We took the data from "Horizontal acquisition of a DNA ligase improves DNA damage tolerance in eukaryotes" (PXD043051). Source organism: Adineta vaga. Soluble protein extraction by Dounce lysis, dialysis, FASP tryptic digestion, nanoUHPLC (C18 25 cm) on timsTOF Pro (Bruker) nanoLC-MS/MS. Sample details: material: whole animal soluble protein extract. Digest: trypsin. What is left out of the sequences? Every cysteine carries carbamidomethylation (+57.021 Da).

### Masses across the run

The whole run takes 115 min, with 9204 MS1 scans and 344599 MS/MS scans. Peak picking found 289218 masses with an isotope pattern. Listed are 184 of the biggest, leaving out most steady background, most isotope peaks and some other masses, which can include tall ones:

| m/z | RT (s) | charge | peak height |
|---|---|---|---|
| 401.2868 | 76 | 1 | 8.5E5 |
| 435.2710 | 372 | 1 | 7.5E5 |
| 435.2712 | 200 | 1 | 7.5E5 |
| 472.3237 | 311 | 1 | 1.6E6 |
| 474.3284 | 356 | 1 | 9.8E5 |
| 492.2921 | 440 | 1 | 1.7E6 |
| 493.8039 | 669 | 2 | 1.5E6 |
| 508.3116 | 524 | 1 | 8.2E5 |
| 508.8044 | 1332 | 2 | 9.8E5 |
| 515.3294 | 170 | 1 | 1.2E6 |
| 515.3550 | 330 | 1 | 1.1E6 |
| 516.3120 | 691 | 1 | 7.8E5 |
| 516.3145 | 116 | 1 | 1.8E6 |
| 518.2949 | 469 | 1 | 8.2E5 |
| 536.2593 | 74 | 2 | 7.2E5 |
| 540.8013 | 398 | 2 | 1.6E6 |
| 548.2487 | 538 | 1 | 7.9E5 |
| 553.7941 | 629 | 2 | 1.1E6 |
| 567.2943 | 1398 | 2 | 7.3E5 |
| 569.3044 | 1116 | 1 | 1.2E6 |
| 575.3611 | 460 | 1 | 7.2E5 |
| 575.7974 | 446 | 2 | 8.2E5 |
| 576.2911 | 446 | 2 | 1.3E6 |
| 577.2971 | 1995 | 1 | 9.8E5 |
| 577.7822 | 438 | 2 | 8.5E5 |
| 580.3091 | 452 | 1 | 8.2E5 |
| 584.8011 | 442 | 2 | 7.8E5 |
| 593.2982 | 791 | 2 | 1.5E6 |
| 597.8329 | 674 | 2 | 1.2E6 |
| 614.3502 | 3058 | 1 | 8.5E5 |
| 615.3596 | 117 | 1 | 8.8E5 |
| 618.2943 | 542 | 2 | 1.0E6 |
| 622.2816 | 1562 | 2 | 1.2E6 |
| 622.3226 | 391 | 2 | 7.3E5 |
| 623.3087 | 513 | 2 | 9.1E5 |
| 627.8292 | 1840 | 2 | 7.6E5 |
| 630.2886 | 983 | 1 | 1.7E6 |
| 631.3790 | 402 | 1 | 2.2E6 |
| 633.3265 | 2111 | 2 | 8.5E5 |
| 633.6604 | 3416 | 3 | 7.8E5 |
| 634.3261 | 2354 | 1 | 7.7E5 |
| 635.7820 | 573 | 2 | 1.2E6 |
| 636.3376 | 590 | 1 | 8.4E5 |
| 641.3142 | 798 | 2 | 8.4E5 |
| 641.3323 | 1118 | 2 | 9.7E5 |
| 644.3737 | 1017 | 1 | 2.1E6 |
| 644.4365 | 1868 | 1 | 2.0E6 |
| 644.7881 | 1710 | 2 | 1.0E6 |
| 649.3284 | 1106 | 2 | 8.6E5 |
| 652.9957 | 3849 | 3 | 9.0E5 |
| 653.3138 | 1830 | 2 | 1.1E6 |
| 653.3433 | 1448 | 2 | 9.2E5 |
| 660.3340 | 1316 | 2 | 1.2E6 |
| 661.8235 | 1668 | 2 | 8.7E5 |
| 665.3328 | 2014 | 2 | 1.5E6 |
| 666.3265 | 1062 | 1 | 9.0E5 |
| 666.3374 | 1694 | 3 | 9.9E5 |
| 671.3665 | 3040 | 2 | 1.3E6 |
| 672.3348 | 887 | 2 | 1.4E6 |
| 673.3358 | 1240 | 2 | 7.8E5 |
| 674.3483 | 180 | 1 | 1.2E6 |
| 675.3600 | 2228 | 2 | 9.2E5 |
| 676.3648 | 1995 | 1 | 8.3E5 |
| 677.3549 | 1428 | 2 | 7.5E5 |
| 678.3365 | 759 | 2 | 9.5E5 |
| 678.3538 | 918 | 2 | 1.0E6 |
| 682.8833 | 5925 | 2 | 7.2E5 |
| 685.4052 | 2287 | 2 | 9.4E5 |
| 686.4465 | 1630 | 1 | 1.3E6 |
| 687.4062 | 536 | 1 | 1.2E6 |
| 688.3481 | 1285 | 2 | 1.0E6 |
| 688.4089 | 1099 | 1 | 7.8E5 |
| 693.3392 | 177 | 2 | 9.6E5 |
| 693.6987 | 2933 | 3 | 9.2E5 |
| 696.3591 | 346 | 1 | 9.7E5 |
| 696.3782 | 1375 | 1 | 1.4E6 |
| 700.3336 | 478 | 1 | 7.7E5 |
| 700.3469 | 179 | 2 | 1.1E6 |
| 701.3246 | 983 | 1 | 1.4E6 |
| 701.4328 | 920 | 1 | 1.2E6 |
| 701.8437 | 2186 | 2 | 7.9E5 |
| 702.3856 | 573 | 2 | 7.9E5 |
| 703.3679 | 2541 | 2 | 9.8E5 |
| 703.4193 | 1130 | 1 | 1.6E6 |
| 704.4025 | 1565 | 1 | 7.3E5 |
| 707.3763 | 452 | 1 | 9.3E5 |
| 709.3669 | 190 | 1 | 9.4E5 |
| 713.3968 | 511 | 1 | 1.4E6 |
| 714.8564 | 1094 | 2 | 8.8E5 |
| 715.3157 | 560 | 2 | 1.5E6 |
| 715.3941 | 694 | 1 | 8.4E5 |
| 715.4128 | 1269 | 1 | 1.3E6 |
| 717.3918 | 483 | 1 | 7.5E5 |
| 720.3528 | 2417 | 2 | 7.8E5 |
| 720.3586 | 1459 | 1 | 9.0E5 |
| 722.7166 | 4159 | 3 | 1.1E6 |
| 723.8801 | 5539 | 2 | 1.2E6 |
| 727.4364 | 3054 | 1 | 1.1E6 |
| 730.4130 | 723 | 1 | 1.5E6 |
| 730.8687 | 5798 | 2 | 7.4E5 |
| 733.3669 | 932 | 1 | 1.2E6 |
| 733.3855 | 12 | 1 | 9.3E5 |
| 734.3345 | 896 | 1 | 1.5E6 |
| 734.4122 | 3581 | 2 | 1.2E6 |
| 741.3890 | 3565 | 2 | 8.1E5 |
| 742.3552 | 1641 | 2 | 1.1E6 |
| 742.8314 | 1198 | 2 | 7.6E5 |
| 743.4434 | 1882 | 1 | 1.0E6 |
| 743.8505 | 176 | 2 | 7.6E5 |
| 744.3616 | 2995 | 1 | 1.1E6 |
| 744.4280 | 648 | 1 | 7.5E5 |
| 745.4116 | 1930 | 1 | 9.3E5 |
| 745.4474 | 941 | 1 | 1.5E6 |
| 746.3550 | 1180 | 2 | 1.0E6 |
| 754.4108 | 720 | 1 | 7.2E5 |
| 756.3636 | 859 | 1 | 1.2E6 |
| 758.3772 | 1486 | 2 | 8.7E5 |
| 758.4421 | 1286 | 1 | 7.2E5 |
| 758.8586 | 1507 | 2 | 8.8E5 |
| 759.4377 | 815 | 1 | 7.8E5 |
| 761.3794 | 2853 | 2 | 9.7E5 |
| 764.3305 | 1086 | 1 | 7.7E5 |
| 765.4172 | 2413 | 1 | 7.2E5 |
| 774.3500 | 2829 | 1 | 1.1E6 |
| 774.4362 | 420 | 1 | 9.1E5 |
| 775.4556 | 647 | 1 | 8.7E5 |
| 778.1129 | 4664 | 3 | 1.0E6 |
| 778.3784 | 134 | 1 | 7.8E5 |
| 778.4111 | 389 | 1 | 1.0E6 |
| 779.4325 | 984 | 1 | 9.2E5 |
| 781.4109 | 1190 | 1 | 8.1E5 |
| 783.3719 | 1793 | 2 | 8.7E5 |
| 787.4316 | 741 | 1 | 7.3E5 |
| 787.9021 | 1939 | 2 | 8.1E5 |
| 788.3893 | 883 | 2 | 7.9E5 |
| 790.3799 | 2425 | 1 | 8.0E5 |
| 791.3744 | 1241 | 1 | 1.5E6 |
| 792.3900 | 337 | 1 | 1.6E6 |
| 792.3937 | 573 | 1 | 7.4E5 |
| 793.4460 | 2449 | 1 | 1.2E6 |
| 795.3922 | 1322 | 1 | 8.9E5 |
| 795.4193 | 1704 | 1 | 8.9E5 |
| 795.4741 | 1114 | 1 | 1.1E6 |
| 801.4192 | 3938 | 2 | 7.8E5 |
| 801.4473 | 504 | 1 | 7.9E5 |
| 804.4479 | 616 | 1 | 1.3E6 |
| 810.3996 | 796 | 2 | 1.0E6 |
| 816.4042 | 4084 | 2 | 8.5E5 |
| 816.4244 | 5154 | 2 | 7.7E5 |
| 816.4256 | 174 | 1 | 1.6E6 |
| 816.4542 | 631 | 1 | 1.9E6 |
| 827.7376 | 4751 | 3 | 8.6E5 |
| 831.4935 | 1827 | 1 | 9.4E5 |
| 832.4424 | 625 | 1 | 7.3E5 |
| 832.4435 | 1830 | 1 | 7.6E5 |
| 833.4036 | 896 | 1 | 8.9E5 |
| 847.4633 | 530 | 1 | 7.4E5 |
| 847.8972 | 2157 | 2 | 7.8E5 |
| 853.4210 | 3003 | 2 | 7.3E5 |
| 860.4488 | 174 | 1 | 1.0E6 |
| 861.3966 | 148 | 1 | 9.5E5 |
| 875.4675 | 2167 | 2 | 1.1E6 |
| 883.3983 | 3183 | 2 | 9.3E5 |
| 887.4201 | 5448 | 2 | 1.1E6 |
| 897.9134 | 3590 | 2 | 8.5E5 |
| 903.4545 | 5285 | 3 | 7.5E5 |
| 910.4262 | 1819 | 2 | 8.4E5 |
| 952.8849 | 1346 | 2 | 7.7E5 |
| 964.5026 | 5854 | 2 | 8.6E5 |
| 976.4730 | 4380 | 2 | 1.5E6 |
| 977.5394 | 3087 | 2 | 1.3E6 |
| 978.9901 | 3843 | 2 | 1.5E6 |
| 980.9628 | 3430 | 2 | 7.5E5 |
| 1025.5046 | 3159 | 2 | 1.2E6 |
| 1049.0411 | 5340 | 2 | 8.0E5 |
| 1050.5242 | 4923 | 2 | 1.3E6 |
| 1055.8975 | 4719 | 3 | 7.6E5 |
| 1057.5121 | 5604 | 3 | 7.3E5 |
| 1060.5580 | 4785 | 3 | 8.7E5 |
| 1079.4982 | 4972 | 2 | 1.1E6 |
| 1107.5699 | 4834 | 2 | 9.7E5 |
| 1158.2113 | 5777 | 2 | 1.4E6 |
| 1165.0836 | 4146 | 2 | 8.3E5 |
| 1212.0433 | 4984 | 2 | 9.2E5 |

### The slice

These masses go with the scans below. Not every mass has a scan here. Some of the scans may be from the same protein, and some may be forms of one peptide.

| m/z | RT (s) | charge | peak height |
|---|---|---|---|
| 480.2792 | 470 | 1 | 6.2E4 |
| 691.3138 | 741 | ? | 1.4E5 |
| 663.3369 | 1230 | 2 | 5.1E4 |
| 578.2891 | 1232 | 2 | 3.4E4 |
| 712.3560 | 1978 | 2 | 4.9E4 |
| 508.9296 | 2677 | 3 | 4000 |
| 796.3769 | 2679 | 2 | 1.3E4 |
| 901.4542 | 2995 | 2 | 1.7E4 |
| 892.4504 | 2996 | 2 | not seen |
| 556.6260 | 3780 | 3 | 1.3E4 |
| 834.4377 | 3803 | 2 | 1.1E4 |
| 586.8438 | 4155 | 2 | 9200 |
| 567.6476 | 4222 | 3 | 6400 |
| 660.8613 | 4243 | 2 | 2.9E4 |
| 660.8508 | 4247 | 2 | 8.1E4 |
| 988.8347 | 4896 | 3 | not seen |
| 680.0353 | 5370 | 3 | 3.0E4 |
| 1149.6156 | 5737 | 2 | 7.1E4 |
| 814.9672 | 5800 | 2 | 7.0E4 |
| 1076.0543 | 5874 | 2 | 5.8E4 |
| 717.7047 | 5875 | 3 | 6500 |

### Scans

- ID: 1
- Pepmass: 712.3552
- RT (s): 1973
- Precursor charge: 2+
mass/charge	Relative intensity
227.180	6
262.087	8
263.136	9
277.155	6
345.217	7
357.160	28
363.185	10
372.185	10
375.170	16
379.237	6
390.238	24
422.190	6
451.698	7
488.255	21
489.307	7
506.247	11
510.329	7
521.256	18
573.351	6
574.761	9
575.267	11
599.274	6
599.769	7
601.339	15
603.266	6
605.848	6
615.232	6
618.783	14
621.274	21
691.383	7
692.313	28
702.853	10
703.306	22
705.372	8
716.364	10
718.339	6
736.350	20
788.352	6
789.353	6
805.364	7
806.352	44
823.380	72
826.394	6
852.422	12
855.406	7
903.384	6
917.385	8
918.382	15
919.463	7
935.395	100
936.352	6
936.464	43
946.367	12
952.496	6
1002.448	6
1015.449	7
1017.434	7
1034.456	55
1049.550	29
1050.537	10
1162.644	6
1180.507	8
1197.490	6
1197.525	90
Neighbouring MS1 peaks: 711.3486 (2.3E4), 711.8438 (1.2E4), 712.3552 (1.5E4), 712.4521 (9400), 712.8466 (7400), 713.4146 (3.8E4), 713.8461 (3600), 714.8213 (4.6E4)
Best hit: CTLLLSSQSASEK
Certainty: 0.99
Peak identities: 823.38 [y8], 806.35 [y8-NH3], 936.46 [y9], 1049.55 [y10], 357.16 [b3-H2O], 488.26 [b4], 736.35 [y7], 521.26 [y5], 375.17 [b3], 601.34 [b5], 363.19 [y3], 262.09 [b2], 805.36 [y8-H2O], 1162.64 [y11], 718.34 [y7-H2O]

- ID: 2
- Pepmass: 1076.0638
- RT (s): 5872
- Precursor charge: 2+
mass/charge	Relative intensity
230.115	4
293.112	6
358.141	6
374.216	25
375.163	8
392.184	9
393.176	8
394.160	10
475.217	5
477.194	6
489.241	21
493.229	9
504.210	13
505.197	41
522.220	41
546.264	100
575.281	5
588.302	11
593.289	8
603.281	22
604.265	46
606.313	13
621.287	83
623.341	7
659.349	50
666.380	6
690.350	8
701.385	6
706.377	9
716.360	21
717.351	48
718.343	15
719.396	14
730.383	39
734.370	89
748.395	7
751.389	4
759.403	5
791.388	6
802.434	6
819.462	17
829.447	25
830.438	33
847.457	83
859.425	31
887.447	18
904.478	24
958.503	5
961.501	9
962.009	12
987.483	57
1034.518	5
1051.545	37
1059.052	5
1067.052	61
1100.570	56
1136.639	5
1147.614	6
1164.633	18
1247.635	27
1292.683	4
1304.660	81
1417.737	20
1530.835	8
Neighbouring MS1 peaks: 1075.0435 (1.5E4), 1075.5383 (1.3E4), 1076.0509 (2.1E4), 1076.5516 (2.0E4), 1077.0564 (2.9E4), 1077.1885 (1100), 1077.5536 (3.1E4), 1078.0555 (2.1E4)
Best hit: unassigned

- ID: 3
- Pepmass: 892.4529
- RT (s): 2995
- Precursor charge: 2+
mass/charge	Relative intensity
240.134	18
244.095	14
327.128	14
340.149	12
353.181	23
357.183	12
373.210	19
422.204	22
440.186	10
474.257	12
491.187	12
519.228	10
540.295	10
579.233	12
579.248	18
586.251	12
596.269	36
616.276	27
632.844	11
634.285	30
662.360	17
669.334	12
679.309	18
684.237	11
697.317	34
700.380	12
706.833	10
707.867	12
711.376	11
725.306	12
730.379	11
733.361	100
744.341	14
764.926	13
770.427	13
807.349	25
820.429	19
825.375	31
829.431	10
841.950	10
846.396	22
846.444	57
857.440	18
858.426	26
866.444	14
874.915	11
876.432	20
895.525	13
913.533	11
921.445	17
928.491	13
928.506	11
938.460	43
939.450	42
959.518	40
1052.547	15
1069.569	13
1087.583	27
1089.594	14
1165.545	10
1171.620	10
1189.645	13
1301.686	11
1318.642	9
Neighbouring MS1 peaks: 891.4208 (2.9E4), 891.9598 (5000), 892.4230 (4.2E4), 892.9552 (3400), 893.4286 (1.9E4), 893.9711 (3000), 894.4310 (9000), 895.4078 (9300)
Best hit: (pyro)-EQINETQLIVCTPEK
Certainty: 0.75
Peak identities: 733.36 [y6], 846.44 [y7], 938.46 [b8], 959.52 [y8], 596.27 [b5], 697.32 [b6], 825.38 [b7], 634.29 [y5], 616.28 [y5-H2O], 1087.58 [y9], 353.18 [b3], 373.21 [y3], 579.25 [b5-NH3], 679.31 [b6-H2O], 921.45 [b8-NH3], 244.10 [int NE], 1069.57 [y9-H2O], 474.26 [y4], 1171.62 [y10-NH3]

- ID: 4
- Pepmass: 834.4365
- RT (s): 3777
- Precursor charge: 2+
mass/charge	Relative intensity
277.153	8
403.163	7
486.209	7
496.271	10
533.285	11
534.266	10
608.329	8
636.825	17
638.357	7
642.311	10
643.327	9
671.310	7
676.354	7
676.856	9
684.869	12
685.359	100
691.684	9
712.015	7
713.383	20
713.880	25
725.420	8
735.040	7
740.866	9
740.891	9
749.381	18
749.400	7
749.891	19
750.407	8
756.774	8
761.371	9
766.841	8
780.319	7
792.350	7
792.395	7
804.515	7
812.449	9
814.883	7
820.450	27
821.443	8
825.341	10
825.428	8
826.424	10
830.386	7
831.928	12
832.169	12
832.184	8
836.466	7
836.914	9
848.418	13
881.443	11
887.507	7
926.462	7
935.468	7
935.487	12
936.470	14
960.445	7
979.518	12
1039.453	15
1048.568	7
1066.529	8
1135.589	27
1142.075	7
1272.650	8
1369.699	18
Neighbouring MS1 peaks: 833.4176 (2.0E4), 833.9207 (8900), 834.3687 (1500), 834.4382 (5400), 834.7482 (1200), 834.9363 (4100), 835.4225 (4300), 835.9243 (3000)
Best hit: GLQPHSIDAFWLQR
Certainty: 0.99
Peak identities: 685.36 [y11^2], 1135.59 [y9], 820.45 [y6], 749.38 [y12^2], 1369.70 [y11], 636.83 [y10^2], 848.42 [b8], 533.29 [b5], 676.86 [y11-H2O^2 M+1], 740.87 [y12-NH3^2], 1272.65 [y10], 825.43 [precursor-H2O^2], 1066.53 [b10], 676.35 [y11-H2O^2], 1048.57 [y8], 935.47 [y7], 749.40 [y5]

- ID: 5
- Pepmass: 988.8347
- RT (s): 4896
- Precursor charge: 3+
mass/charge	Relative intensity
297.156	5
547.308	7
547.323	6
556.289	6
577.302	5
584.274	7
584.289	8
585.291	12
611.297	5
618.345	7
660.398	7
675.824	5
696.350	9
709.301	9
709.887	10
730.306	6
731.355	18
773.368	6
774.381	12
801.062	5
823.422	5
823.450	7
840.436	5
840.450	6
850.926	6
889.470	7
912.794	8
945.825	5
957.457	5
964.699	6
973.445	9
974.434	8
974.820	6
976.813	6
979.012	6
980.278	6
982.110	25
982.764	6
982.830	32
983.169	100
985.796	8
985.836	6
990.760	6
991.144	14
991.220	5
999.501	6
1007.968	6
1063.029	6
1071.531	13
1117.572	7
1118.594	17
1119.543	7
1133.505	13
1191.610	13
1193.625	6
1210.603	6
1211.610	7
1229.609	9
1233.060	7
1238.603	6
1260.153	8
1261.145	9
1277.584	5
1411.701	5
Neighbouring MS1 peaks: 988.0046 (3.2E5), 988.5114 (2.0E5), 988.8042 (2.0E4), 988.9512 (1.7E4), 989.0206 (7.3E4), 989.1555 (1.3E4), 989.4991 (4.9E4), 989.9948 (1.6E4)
Best hit: EGLFHFDNSFRPVPLQQQ(deam)YIGITEK
Certainty: 0.35
Competing matches: EGLFHFDNSFRPVPLQQ(deam)QYIGITEK (0.35); EGLFHFDNSFRPVPLQ(deam)QQYIGITEK (0.10)
The site of the modification is ambiguous.
Peak identities (top candidate): 983.17 [precursor-NH3^3], 982.83 [precursor-H2O^3], 731.36 [b6], 1071.53 [b18^2], 1191.61 [y10-NH3], 709.89 [y12^2], 1229.61 [b21-NH3^2], 584.29 [b5], 660.40 [y6], 823.45 [y7], 1117.57 [y19^2], 547.31 [y5], 556.29 [a5], 1063.03 [b18-NH3^2], 945.83 [y24^3], 675.82 [b11^2]

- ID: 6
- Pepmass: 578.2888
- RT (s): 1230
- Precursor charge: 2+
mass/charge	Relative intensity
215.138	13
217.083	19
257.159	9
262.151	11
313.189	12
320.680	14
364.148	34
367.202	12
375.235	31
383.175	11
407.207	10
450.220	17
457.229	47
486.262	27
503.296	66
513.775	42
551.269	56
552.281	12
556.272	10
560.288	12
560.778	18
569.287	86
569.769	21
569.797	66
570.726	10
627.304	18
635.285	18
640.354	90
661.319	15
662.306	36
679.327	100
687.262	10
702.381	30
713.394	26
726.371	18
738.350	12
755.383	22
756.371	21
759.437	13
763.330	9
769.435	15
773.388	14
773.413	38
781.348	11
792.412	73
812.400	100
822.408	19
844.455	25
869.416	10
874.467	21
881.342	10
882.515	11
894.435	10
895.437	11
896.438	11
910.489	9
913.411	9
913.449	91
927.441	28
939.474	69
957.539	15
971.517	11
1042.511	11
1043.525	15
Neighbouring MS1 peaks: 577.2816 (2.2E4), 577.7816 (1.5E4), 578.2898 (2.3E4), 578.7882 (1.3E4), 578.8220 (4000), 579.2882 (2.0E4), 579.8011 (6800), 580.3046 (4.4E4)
Best hit: ELTGDHQLSR
Certainty: 0.99
Peak identities: 812.40 [y7], 913.45 [y8], 640.35 [y5], 569.29 [precursor-H2O^2], 503.30 [y4], 457.23 [y8^2], 513.78 [y9^2], 375.24 [y3], 486.26 [y4-NH3], 755.38 [y6], 635.29 [b6-H2O], 320.68 [y5^2], 215.14 [a2], 738.35 [y6-NH3], 781.35 [b7], 896.44 [y8-H2O M+1], 262.15 [y2], 895.44 [y8-H2O], 894.44 [b8]

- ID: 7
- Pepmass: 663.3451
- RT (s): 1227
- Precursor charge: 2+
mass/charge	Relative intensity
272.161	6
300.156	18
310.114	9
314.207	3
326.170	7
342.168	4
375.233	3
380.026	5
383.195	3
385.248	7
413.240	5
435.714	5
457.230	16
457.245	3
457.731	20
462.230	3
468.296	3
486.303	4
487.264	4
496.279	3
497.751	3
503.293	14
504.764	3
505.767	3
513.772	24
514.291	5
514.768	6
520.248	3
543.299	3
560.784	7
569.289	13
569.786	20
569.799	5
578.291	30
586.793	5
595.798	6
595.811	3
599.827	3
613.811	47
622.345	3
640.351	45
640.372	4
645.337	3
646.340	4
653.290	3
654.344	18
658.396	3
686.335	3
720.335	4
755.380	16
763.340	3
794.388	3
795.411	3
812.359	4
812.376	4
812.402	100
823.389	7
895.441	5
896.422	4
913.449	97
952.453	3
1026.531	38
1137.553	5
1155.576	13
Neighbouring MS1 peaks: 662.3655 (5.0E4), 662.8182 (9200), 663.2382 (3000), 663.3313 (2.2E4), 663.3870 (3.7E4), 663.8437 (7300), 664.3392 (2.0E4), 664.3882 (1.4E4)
Compared with scan 6, the neutral mass is about 170.11 Da heavier. Recurring here: that scan's y3, y4, y5, y6, y7, y8, y8^2 and y9^2.
Best hit: VAELTGDHQLSR
Certainty: 0.99
Peak identities: 812.40 [y7], 913.45 [y8], 613.81 [y11^2], 640.35 [y5], 1026.53 [y9], 578.29 [y10^2], 513.77 [y9^2], 569.79 [y10-NH3^2], 654.34 [precursor-H2O^2], 300.16 [b3], 755.38 [y6], 457.23 [y8^2], 503.29 [y4], 1155.58 [y10], 569.29 [y10-H2O^2], 310.11 [int GDH], 823.39 [b8], 272.16 [a3], 1137.55 [y10-H2O], 514.29 [b5], 895.44 [y8-H2O], 413.24 [b4], 896.42 [y8-NH3], 375.23 [y3], 504.76 [y9-H2O^2], 622.35 [y5-H2O], 794.39 [y7-H2O], 496.28 [b5-H2O], 686.34 [b7]

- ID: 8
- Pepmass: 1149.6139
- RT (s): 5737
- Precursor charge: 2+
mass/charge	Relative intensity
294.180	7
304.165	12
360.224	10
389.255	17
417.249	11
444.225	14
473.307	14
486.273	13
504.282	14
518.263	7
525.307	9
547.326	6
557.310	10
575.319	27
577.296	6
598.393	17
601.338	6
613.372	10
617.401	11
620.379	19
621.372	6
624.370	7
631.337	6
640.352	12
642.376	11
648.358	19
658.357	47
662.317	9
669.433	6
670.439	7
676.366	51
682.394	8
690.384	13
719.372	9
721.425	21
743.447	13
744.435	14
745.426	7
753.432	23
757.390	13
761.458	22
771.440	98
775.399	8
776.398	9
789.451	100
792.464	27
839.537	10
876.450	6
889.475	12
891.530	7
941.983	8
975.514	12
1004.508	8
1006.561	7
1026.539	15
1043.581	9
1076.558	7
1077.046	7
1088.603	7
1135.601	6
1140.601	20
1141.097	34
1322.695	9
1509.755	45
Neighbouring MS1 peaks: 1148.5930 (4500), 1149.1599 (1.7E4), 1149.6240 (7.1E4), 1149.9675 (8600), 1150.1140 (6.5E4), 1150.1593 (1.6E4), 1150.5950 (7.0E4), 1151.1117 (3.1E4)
Best hit: FVGLSATLPNYEDVATFLNVK
Certainty: 0.99
Peak identities: 789.45 [b8], 771.44 [b8-H2O], 676.37 [b7], 658.36 [b7-H2O], 1509.76 [y13], 1141.10 [precursor-NH3^2], 575.32 [b6], 792.46 [y7], 761.46 [a8], 721.43 [y6], 1140.60 [precursor-H2O^2], 620.38 [y5], 389.26 [a4], 1026.54 [y19^2], 504.28 [b5], 473.31 [y4], 486.27 [b5-H2O], 304.17 [b3], 417.25 [b4], 557.31 [b6-H2O], 360.22 [y3], 1006.56 [y9], 891.53 [y8], 1135.60 [y10], 547.33 [a6]
Apparently also in the isolation window: QFLEGSITTSFLDENPLLFK, charge 2, m/z 1150.10; its peaks: 294.18 [y2], 518.26 [b4], 617.40 [y5], 662.32 [b6], 775.40 [b7], 876.45 [b8], 975.51 [y8], 1088.60 [y9], 1322.70 [y11]

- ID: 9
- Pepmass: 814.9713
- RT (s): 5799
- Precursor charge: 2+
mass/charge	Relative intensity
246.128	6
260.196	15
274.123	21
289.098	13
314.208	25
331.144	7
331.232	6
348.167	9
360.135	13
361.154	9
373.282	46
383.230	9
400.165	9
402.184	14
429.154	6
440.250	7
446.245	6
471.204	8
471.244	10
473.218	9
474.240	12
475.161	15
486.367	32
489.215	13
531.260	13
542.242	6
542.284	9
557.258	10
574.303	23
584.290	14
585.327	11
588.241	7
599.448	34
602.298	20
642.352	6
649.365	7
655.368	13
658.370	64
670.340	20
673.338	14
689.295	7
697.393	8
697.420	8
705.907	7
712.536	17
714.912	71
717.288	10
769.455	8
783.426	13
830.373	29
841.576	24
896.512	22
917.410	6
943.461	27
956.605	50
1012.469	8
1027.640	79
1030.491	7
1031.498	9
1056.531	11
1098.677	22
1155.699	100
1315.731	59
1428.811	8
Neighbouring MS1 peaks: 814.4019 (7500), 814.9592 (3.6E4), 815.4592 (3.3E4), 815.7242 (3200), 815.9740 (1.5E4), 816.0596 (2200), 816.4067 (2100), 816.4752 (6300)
Best hit: no reliable match

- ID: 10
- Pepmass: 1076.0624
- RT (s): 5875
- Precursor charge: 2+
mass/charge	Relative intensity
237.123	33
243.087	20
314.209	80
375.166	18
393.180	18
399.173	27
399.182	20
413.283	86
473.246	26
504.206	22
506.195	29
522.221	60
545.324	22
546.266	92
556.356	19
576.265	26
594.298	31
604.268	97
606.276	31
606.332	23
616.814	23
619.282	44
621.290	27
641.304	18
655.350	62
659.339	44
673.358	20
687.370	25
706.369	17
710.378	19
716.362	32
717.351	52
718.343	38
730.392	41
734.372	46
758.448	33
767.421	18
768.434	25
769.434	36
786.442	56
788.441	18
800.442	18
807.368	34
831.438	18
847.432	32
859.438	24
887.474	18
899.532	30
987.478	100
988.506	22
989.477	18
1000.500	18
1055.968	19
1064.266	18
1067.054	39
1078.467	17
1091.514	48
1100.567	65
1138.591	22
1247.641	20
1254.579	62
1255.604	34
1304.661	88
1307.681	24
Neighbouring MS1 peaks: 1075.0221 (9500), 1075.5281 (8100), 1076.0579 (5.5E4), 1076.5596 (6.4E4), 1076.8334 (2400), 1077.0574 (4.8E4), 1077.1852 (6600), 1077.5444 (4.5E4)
Best hit: unassigned

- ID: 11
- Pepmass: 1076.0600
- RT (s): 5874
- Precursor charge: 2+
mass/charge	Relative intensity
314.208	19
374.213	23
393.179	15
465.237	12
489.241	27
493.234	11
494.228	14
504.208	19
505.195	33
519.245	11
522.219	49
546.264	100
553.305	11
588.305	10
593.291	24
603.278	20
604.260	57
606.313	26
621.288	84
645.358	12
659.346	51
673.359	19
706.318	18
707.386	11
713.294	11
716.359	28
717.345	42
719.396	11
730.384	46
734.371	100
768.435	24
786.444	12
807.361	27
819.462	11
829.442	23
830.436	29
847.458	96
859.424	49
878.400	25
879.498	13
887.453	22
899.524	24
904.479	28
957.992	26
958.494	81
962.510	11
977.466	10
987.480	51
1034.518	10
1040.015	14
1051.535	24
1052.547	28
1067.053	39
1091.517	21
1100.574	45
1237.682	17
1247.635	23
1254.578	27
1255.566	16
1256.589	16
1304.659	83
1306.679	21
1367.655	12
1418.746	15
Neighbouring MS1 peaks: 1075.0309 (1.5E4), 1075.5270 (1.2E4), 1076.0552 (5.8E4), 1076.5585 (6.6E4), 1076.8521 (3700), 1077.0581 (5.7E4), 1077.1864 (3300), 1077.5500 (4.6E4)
Best hit: unassigned

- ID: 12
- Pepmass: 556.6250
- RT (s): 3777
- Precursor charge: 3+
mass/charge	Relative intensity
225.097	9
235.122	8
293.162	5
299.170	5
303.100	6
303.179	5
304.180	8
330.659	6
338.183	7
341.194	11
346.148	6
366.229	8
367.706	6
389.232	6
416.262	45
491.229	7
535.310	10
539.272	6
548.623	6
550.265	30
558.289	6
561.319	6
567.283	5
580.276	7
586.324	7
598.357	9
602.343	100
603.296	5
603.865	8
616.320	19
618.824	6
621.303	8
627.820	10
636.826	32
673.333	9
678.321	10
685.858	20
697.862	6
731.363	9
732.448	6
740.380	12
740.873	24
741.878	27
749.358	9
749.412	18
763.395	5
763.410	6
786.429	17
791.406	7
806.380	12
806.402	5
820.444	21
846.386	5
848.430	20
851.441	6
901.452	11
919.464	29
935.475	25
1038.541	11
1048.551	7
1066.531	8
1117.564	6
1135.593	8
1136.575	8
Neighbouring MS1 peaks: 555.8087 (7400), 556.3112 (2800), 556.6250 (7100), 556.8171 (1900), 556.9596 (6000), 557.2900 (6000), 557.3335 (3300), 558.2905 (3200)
The same neutral mass as scan 4, at another charge and at about the same time. Shared peaks include scan 4's b8, b10, y5, y6, y7, y8, y9 and y10^2.
Best hit: GLQPHSIDAFWLQR
Certainty: 0.99
Peak identities: 602.34 [y4], 416.26 [y3], 636.83 [y10^2], 550.27 [int PHSID], 919.46 [b9], 935.48 [y7], 740.87 [y12-NH3^2], 820.44 [y6], 848.43 [b8], 749.41 [y5], 740.38 [y12-H2O^2], 901.45 [b9-H2O], 1038.54 [a10], 627.82 [y10-H2O^2], 225.10 [int HS], 1066.53 [b10], 1135.59 [y9], 621.30 [int PHSIDA], 1048.55 [y8], 338.18 [int HSI], 1117.56 [y9-H2O], 299.17 [b3], 293.16 [y4-NH3^2], 603.30 [b6-NH3], 303.18 [y2]

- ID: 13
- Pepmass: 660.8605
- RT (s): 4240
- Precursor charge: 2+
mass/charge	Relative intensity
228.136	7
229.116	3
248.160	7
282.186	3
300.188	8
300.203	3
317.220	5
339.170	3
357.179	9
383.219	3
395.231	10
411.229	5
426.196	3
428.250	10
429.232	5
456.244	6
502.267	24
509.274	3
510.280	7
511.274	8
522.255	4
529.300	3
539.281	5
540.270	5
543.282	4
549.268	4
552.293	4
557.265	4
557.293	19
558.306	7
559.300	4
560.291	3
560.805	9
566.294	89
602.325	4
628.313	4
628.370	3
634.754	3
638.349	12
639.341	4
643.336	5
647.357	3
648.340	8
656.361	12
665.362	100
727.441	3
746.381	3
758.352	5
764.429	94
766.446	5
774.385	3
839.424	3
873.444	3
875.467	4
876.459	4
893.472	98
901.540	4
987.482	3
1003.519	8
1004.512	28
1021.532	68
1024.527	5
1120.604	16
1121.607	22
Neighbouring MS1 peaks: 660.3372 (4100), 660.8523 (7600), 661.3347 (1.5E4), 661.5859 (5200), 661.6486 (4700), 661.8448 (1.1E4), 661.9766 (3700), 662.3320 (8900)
Best hit: SLVQEVVGNFTK
Certainty: 0.99
Peak identities: 665.36 [y6], 893.47 [y8], 764.43 [y7], 566.29 [y5], 1021.53 [y9], 1004.51 [y9-NH3], 502.27 [y9-H2O^2], 1121.61 [y10 M+1], 557.29 [b5], 1120.60 [y10], 656.36 [b6], 638.35 [b6-H2O], 395.23 [y3], 428.25 [b4], 560.81 [y10^2], 357.18 [int VQE], 648.34 [y6-NH3], 1003.52 [y9-H2O], 511.27 [y9^2], 300.19 [b3], 228.14 [int VQ], 248.16 [y2], 456.24 [int VQEV], 539.28 [b5-H2O], 540.27 [b5-NH3], 549.27 [y5-NH3], 639.34 [b6-NH3], 875.47 [y8-H2O], 552.29 [y10-NH3^2], 509.27 [y4], 529.30 [a5], 229.12 [int EV], 647.36 [y6-H2O], 628.37 [a6]

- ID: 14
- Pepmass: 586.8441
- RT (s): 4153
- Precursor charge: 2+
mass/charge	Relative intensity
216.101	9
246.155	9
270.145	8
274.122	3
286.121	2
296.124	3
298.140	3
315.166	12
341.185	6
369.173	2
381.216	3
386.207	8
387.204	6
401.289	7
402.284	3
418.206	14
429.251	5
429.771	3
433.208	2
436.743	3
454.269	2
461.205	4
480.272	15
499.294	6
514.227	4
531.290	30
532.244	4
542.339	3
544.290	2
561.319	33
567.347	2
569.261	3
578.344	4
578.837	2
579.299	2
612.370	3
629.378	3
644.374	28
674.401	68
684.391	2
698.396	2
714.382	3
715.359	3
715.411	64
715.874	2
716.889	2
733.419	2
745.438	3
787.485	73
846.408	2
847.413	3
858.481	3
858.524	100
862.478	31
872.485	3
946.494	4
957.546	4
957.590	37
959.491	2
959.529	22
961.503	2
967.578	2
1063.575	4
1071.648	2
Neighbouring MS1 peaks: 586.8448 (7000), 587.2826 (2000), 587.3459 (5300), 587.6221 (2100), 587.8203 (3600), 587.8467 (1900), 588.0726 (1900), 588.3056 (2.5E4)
Best hit: TNVALLCILR
Certainty: 0.99
Peak identities: 858.52 [y7], 787.49 [y6], 674.40 [y5], 957.59 [y8], 561.32 [y4], 315.17 [b3], 216.10 [b2], 386.21 [b4], 401.29 [y3], 387.20 [int LLC], 499.29 [b5], 612.37 [b6], 429.77 [y7^2], 274.12 [int LC], 298.14 [b3-NH3], 544.29 [y4-NH3], 1071.65 [y9], 369.17 [b4-NH3]

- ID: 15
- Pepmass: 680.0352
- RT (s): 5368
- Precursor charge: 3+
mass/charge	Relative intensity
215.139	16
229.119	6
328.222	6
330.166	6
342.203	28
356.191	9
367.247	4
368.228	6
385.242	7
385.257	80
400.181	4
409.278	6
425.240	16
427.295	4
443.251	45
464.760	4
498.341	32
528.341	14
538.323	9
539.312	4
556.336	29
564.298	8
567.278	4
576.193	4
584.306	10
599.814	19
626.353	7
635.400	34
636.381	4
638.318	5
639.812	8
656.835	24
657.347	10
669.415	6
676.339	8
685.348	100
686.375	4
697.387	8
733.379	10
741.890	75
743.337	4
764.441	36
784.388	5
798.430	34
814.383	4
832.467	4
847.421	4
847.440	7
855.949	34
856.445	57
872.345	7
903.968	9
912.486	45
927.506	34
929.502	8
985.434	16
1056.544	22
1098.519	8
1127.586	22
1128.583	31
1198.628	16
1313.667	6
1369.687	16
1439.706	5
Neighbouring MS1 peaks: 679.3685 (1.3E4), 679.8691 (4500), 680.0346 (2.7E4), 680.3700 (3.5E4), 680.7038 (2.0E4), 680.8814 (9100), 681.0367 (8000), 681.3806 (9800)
Best hit: no confident match

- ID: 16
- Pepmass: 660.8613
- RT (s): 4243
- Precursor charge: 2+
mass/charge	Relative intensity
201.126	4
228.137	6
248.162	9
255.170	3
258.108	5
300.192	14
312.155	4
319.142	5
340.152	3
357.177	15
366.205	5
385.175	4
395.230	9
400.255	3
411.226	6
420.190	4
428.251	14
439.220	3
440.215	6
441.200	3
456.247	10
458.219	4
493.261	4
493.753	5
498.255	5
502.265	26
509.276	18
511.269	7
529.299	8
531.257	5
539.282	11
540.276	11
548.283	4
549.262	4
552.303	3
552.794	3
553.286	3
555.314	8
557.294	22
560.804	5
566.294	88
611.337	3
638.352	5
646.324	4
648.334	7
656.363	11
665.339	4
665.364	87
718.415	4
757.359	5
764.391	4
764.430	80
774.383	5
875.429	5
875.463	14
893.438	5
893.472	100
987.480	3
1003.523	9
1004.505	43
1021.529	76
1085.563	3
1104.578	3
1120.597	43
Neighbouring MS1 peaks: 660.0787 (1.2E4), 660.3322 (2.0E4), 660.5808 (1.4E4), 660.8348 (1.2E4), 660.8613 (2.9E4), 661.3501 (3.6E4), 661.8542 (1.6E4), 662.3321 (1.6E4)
Same precursor as scan 13 and at about the same time. Recurring here: scan 13's y5, y6, y7, y8, y9, y9^2, y10 and y10^2.
Best hit: SLVQEVVGNFTK
Certainty: 0.99
Peak identities: 893.47 [y8], 566.29 [y5], 665.36 [y6], 764.43 [y7], 1021.53 [y9], 1004.51 [y9-NH3], 1120.60 [y10], 502.27 [y9-H2O^2], 557.29 [b5], 509.28 [y4], 357.18 [int VQE], 875.46 [y8-H2O], 428.25 [b4], 300.19 [b3], 656.36 [b6], 539.28 [b5-H2O], 456.25 [int VQEV], 395.23 [y3], 1003.52 [y9-H2O], 248.16 [y2], 529.30 [a5], 648.33 [y6-NH3], 511.27 [y9^2], 411.23 [b4-NH3], 258.11 [int QE], 560.80 [y10^2], 319.14 [int GNF], 638.35 [b6-H2O], 548.28 [y5-H2O], 549.26 [y5-NH3], 201.13 [b2], 420.19 [int GNFT], 400.26 [a4]

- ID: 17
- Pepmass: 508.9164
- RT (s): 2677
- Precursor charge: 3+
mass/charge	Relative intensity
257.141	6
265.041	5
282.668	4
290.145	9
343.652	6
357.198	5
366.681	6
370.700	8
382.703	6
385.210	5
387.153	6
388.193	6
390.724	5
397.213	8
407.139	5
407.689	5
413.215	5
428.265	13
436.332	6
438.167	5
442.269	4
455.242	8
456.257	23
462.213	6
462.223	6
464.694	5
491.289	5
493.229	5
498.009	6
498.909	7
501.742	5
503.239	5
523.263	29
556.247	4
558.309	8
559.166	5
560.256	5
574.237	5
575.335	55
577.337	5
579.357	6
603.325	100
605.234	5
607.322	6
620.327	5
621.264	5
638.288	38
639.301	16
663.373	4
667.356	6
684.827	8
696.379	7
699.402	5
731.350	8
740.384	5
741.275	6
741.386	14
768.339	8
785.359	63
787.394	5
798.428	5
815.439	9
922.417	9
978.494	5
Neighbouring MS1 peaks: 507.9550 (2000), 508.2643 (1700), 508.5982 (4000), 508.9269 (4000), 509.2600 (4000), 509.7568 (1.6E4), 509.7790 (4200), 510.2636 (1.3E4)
Best hit: REGLFHFDNSFR
Certainty: 0.99
Peak identities: 603.33 [b5], 785.36 [y6], 575.34 [a5], 638.29 [y5], 523.26 [y4], 456.26 [b4], 428.27 [a4], 922.42 [y7], 455.24 [int GLFH], 768.34 [y6-NH3], 684.83 [y11^2], 503.24 [precursor-NH3^3], 493.23 [b8-NH3^2], 501.74 [b8^2], 621.26 [y5-NH3], 740.38 [b6]

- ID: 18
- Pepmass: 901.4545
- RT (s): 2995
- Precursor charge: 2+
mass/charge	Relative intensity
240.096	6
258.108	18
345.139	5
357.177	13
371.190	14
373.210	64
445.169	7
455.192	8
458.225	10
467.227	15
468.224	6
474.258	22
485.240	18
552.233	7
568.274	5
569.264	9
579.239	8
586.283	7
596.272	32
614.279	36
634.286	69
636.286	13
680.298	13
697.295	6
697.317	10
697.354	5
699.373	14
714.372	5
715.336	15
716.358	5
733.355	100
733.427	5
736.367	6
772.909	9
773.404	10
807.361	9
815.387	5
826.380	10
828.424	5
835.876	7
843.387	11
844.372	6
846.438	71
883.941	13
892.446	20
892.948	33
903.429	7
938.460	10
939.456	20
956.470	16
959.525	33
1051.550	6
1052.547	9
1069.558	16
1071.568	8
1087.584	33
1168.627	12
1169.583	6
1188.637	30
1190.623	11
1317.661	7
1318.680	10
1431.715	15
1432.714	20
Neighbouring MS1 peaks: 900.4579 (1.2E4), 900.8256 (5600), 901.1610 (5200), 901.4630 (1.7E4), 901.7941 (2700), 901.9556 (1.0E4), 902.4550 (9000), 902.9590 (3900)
Best hit: EQINETQLIVCTPEK
Certainty: 0.99
Peak identities: 733.36 [y6], 846.44 [y7], 634.29 [y5], 373.21 [y3], 614.28 [b5], 892.95 [precursor-NH3^2], 1087.58 [y9], 959.53 [y8], 596.27 [b5-H2O], 1188.64 [y10], 474.26 [y4], 1432.71 [y12 M+1], 939.46 [b8-NH3], 892.45 [precursor-H2O^2], 258.11 [b2], 485.24 [b4], 1069.56 [b9], 956.47 [b8], 467.23 [b4-H2O], 715.34 [b6], 1431.72 [y12], 371.19 [b3], 357.18 [int INE], 1168.63 [b10], 843.39 [b7], 697.32 [b6-H2O], 458.23 [int INET], 773.40 [y13^2 M+1], 938.46 [b8-H2O], 772.91 [y13^2], 1317.66 [y11], 586.28 [a5], 240.10 [b2-H2O], 1051.55 [b9-H2O], 345.14 [int NET], 828.42 [y7-H2O], 815.39 [a7], 716.36 [y12^2]

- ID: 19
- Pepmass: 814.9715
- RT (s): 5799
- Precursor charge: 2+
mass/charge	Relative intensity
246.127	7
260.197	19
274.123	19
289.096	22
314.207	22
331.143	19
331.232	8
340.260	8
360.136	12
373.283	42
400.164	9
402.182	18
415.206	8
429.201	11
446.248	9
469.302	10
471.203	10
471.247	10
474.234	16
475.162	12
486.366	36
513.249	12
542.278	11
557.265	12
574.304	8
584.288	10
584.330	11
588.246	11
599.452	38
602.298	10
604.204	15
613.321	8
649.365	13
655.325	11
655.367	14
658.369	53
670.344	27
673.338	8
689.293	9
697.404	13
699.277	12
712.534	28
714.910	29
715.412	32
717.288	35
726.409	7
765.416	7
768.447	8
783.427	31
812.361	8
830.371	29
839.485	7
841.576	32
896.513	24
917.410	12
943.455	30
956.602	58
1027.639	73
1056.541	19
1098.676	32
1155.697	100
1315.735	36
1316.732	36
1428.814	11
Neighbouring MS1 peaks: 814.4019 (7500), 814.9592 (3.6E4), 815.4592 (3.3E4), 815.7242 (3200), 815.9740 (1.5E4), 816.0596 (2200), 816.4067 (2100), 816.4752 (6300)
Best hit: no peptide assigned

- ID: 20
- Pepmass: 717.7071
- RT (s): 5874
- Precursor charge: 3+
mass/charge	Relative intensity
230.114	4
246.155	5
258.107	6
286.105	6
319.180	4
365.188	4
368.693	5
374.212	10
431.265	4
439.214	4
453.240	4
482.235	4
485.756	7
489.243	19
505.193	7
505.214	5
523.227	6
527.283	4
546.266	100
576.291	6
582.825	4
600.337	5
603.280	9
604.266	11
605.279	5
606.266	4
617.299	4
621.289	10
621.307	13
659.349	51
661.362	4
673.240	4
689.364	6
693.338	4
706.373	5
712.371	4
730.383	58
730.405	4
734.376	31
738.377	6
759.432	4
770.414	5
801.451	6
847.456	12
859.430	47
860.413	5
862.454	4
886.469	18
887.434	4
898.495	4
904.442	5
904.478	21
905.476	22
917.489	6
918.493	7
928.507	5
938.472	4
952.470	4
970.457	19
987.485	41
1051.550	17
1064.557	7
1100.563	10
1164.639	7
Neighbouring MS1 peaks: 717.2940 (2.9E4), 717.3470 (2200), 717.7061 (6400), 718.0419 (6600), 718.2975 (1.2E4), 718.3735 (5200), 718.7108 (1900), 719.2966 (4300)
Best hit: none found

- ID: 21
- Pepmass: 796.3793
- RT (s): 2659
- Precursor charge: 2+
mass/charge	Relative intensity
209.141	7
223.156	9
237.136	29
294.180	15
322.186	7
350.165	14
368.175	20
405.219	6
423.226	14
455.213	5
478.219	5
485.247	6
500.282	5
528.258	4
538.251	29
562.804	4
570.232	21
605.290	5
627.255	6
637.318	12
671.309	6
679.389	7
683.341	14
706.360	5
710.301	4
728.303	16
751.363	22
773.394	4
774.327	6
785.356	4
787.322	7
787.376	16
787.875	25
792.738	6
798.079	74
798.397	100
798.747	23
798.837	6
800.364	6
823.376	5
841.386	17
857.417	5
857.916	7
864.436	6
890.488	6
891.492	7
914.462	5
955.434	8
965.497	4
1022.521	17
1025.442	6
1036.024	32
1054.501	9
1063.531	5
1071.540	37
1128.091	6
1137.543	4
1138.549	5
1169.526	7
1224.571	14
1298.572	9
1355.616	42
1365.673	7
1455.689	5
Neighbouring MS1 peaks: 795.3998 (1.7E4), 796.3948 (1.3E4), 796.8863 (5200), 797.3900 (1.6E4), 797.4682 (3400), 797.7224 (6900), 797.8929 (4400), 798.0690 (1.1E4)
Best hit: HVMSDGTINVDEFK
Certainty: 0.99
Peak identities: 1355.62 [y12], 237.14 [b2], 538.25 [y4], 787.88 [precursor-NH3^2], 751.36 [y6], 570.23 [b5], 368.18 [b3], 1022.52 [y9], 841.39 [b8], 787.38 [precursor-H2O^2], 728.30 [b7], 294.18 [y2], 350.17 [b3-H2O], 423.23 [y3], 1224.57 [y11], 637.32 [y5], 1298.57 [b12], 1054.50 [b10], 955.43 [b9], 209.14 [a2], 1169.53 [b11], 405.22 [y3-H2O], 627.26 [b6], 864.44 [y7], 478.22 [b9^2], 823.38 [b8-H2O], 1138.55 [y10 M+1], 455.21 [b4], 710.30 [b7-H2O], 1137.54 [y10], 965.50 [y8]

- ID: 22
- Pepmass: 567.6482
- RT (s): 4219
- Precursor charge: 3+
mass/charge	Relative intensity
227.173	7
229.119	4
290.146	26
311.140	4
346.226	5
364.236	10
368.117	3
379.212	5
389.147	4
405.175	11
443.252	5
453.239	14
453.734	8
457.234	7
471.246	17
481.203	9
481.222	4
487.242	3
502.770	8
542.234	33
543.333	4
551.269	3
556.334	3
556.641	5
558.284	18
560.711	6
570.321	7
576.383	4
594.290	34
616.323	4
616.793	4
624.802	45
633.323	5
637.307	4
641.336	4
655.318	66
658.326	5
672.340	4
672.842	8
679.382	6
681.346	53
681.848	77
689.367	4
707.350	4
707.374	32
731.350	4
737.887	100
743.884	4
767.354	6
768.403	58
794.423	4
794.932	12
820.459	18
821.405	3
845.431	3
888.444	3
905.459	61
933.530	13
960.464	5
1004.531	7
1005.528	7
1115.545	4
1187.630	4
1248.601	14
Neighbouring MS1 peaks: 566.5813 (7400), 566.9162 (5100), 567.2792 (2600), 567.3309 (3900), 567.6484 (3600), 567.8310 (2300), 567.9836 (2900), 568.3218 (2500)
Best hit: LIIIDEVHLLHDDR
Certainty: 0.50
Competing matches: LIILDEVHLLHDDR (0.50)
I/L variants: identical fragment masses.
Peak identities (top candidate): 737.89 [y12^2], 681.85 [y11^2 M+1], 655.32 [y5], 905.46 [y7], 768.40 [y6], 681.35 [y11^2], 624.80 [y10^2], 542.23 [y4], 290.15 [y2], 558.28 [y9-H2O^2], 471.25 [int IIDE], 453.24 [y7^2], 1248.60 [y10], 405.18 [y3], 364.24 [int HLL], 481.20 [int DEVH], 502.77 [y8^2], 672.84 [y11-NH3^2], 227.17 [b2], 457.23 [int IDEV], 1005.53 [y8 M+1], 1004.53 [y8], 672.34 [y11-H2O^2], 794.42 [y13^2], 229.12 [int ID], 637.31 [y5-H2O], 888.44 [y7-NH3]

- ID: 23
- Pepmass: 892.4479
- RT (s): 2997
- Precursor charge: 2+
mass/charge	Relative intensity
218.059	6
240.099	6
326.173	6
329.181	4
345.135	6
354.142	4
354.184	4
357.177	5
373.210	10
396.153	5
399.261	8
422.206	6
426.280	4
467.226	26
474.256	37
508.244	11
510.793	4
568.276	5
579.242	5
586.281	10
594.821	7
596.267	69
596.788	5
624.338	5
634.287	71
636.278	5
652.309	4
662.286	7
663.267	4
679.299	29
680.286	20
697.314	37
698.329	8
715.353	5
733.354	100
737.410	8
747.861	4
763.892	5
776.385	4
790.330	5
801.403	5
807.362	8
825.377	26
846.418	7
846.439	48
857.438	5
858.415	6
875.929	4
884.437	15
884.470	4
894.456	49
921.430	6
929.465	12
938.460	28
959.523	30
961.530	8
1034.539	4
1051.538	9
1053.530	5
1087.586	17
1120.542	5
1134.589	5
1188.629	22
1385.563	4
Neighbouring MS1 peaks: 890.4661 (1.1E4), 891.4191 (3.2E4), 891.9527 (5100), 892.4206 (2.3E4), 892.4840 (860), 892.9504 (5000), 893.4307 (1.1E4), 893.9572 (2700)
Relative to scan 18, the neutral mass is about 18.01 Da lighter. The peaks in common include scan 18's y3, y4, y5, y6, y7, y8, y9 and y10. Shifted by that mass: scan 18's b2 to 240.10, b4 to 467.23, b5 to 596.27, b6 to 697.31, b7 to 825.38.
Best hit: (pyro)-EQINETQLIVCTPEK
Certainty: 0.75
Peak identities: 733.35 [y6], 634.29 [y5], 596.27 [b5], 846.44 [y7], 697.31 [b6], 474.26 [y4], 959.52 [y8], 679.30 [b6-H2O], 938.46 [b8], 467.23 [b4], 825.38 [b7], 1188.63 [y10], 680.29 [b6-NH3], 1087.59 [y9], 373.21 [y3], 1051.54 [b9], 807.36 [b7-H2O], 594.82 [y10^2], 921.43 [b8-NH3], 240.10 [b2], 357.18 [int INE], 579.24 [b5-NH3], 568.28 [a5], 715.35 [y6-H2O], 763.89 [y13-H2O^2]

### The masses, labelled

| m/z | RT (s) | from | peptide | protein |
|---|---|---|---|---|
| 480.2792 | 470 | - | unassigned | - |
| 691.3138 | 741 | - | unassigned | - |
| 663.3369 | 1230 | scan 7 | VAELTGDHQLSR | U5 small nuclear ribonucleoprotein 200 kDa helicase (A0A814TKL7) |
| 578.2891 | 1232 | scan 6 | ELTGDHQLSR | U5 small nuclear ribonucleoprotein 200 kDa helicase (A0A814TKL7) |
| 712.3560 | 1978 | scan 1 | CTLLLSSQSASEK | U5 small nuclear ribonucleoprotein 200 kDa helicase (A0A814TKL7) |
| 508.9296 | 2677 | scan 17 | REGLFHFDNSFR | U5 small nuclear ribonucleoprotein 200 kDa helicase (A0A814TKL7) |
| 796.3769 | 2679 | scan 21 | HVMSDGTINVDEFK | U5 small nuclear ribonucleoprotein 200 kDa helicase (A0A814TKL7) |
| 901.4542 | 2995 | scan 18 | EQINETQLIVCTPEK | U5 small nuclear ribonucleoprotein 200 kDa helicase (A0A814TKL7) |
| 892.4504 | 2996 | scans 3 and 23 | (pyro)-EQINETQLIVCTPEK (uncertain) | U5 small nuclear ribonucleoprotein 200 kDa helicase (A0A814TKL7), if the peptide is right |
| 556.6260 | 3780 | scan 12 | GLQPHSIDAFWLQR | U5 small nuclear ribonucleoprotein 200 kDa helicase (A0A814TKL7) |
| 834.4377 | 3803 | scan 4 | GLQPHSIDAFWLQR | U5 small nuclear ribonucleoprotein 200 kDa helicase (A0A814TKL7) |
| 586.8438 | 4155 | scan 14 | TNVALLCILR | U5 small nuclear ribonucleoprotein 200 kDa helicase (A0A814TKL7) |
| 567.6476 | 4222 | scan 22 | LIIIDEVHLLHDDR (I or L uncertain) | U5 small nuclear ribonucleoprotein 200 kDa helicase (A0A814TKL7) |
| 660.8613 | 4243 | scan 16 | SLVQEVVGNFTK | U5 small nuclear ribonucleoprotein 200 kDa helicase (A0A814TKL7) |
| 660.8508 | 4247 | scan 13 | SLVQEVVGNFTK | U5 small nuclear ribonucleoprotein 200 kDa helicase (A0A814TKL7) |
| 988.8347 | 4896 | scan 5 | EGLFHFDNSFRPVPLQQQ(deam)YIGITEK (site uncertain) | U5 small nuclear ribonucleoprotein 200 kDa helicase (A0A814TKL7) |
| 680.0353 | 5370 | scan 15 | unassigned | - |
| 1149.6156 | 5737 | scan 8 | FVGLSATLPNYEDVATFLNVK | U5 small nuclear ribonucleoprotein 200 kDa helicase (A0A814TKL7) |
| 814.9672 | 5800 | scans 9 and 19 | unassigned | - |
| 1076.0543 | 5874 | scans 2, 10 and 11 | unassigned | - |
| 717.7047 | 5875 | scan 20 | unassigned | - |

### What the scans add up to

- Scans 1, 4, 5, 6, 7, 8, 12, 13, 14, 16, 17, 18, 21 and 22: 12 peptides of U5 small nuclear ribonucleoprotein 200 kDa helicase (EDS130_LOCUS23231, A0A814TKL7, Adineta ricciae). These scans cover residues 258-271, 332-344, 513-522, 527-540, 549-560, 569-595, 614-627 and 651-697 of its 2141 residues. Scans 3 and 23 may belong here too.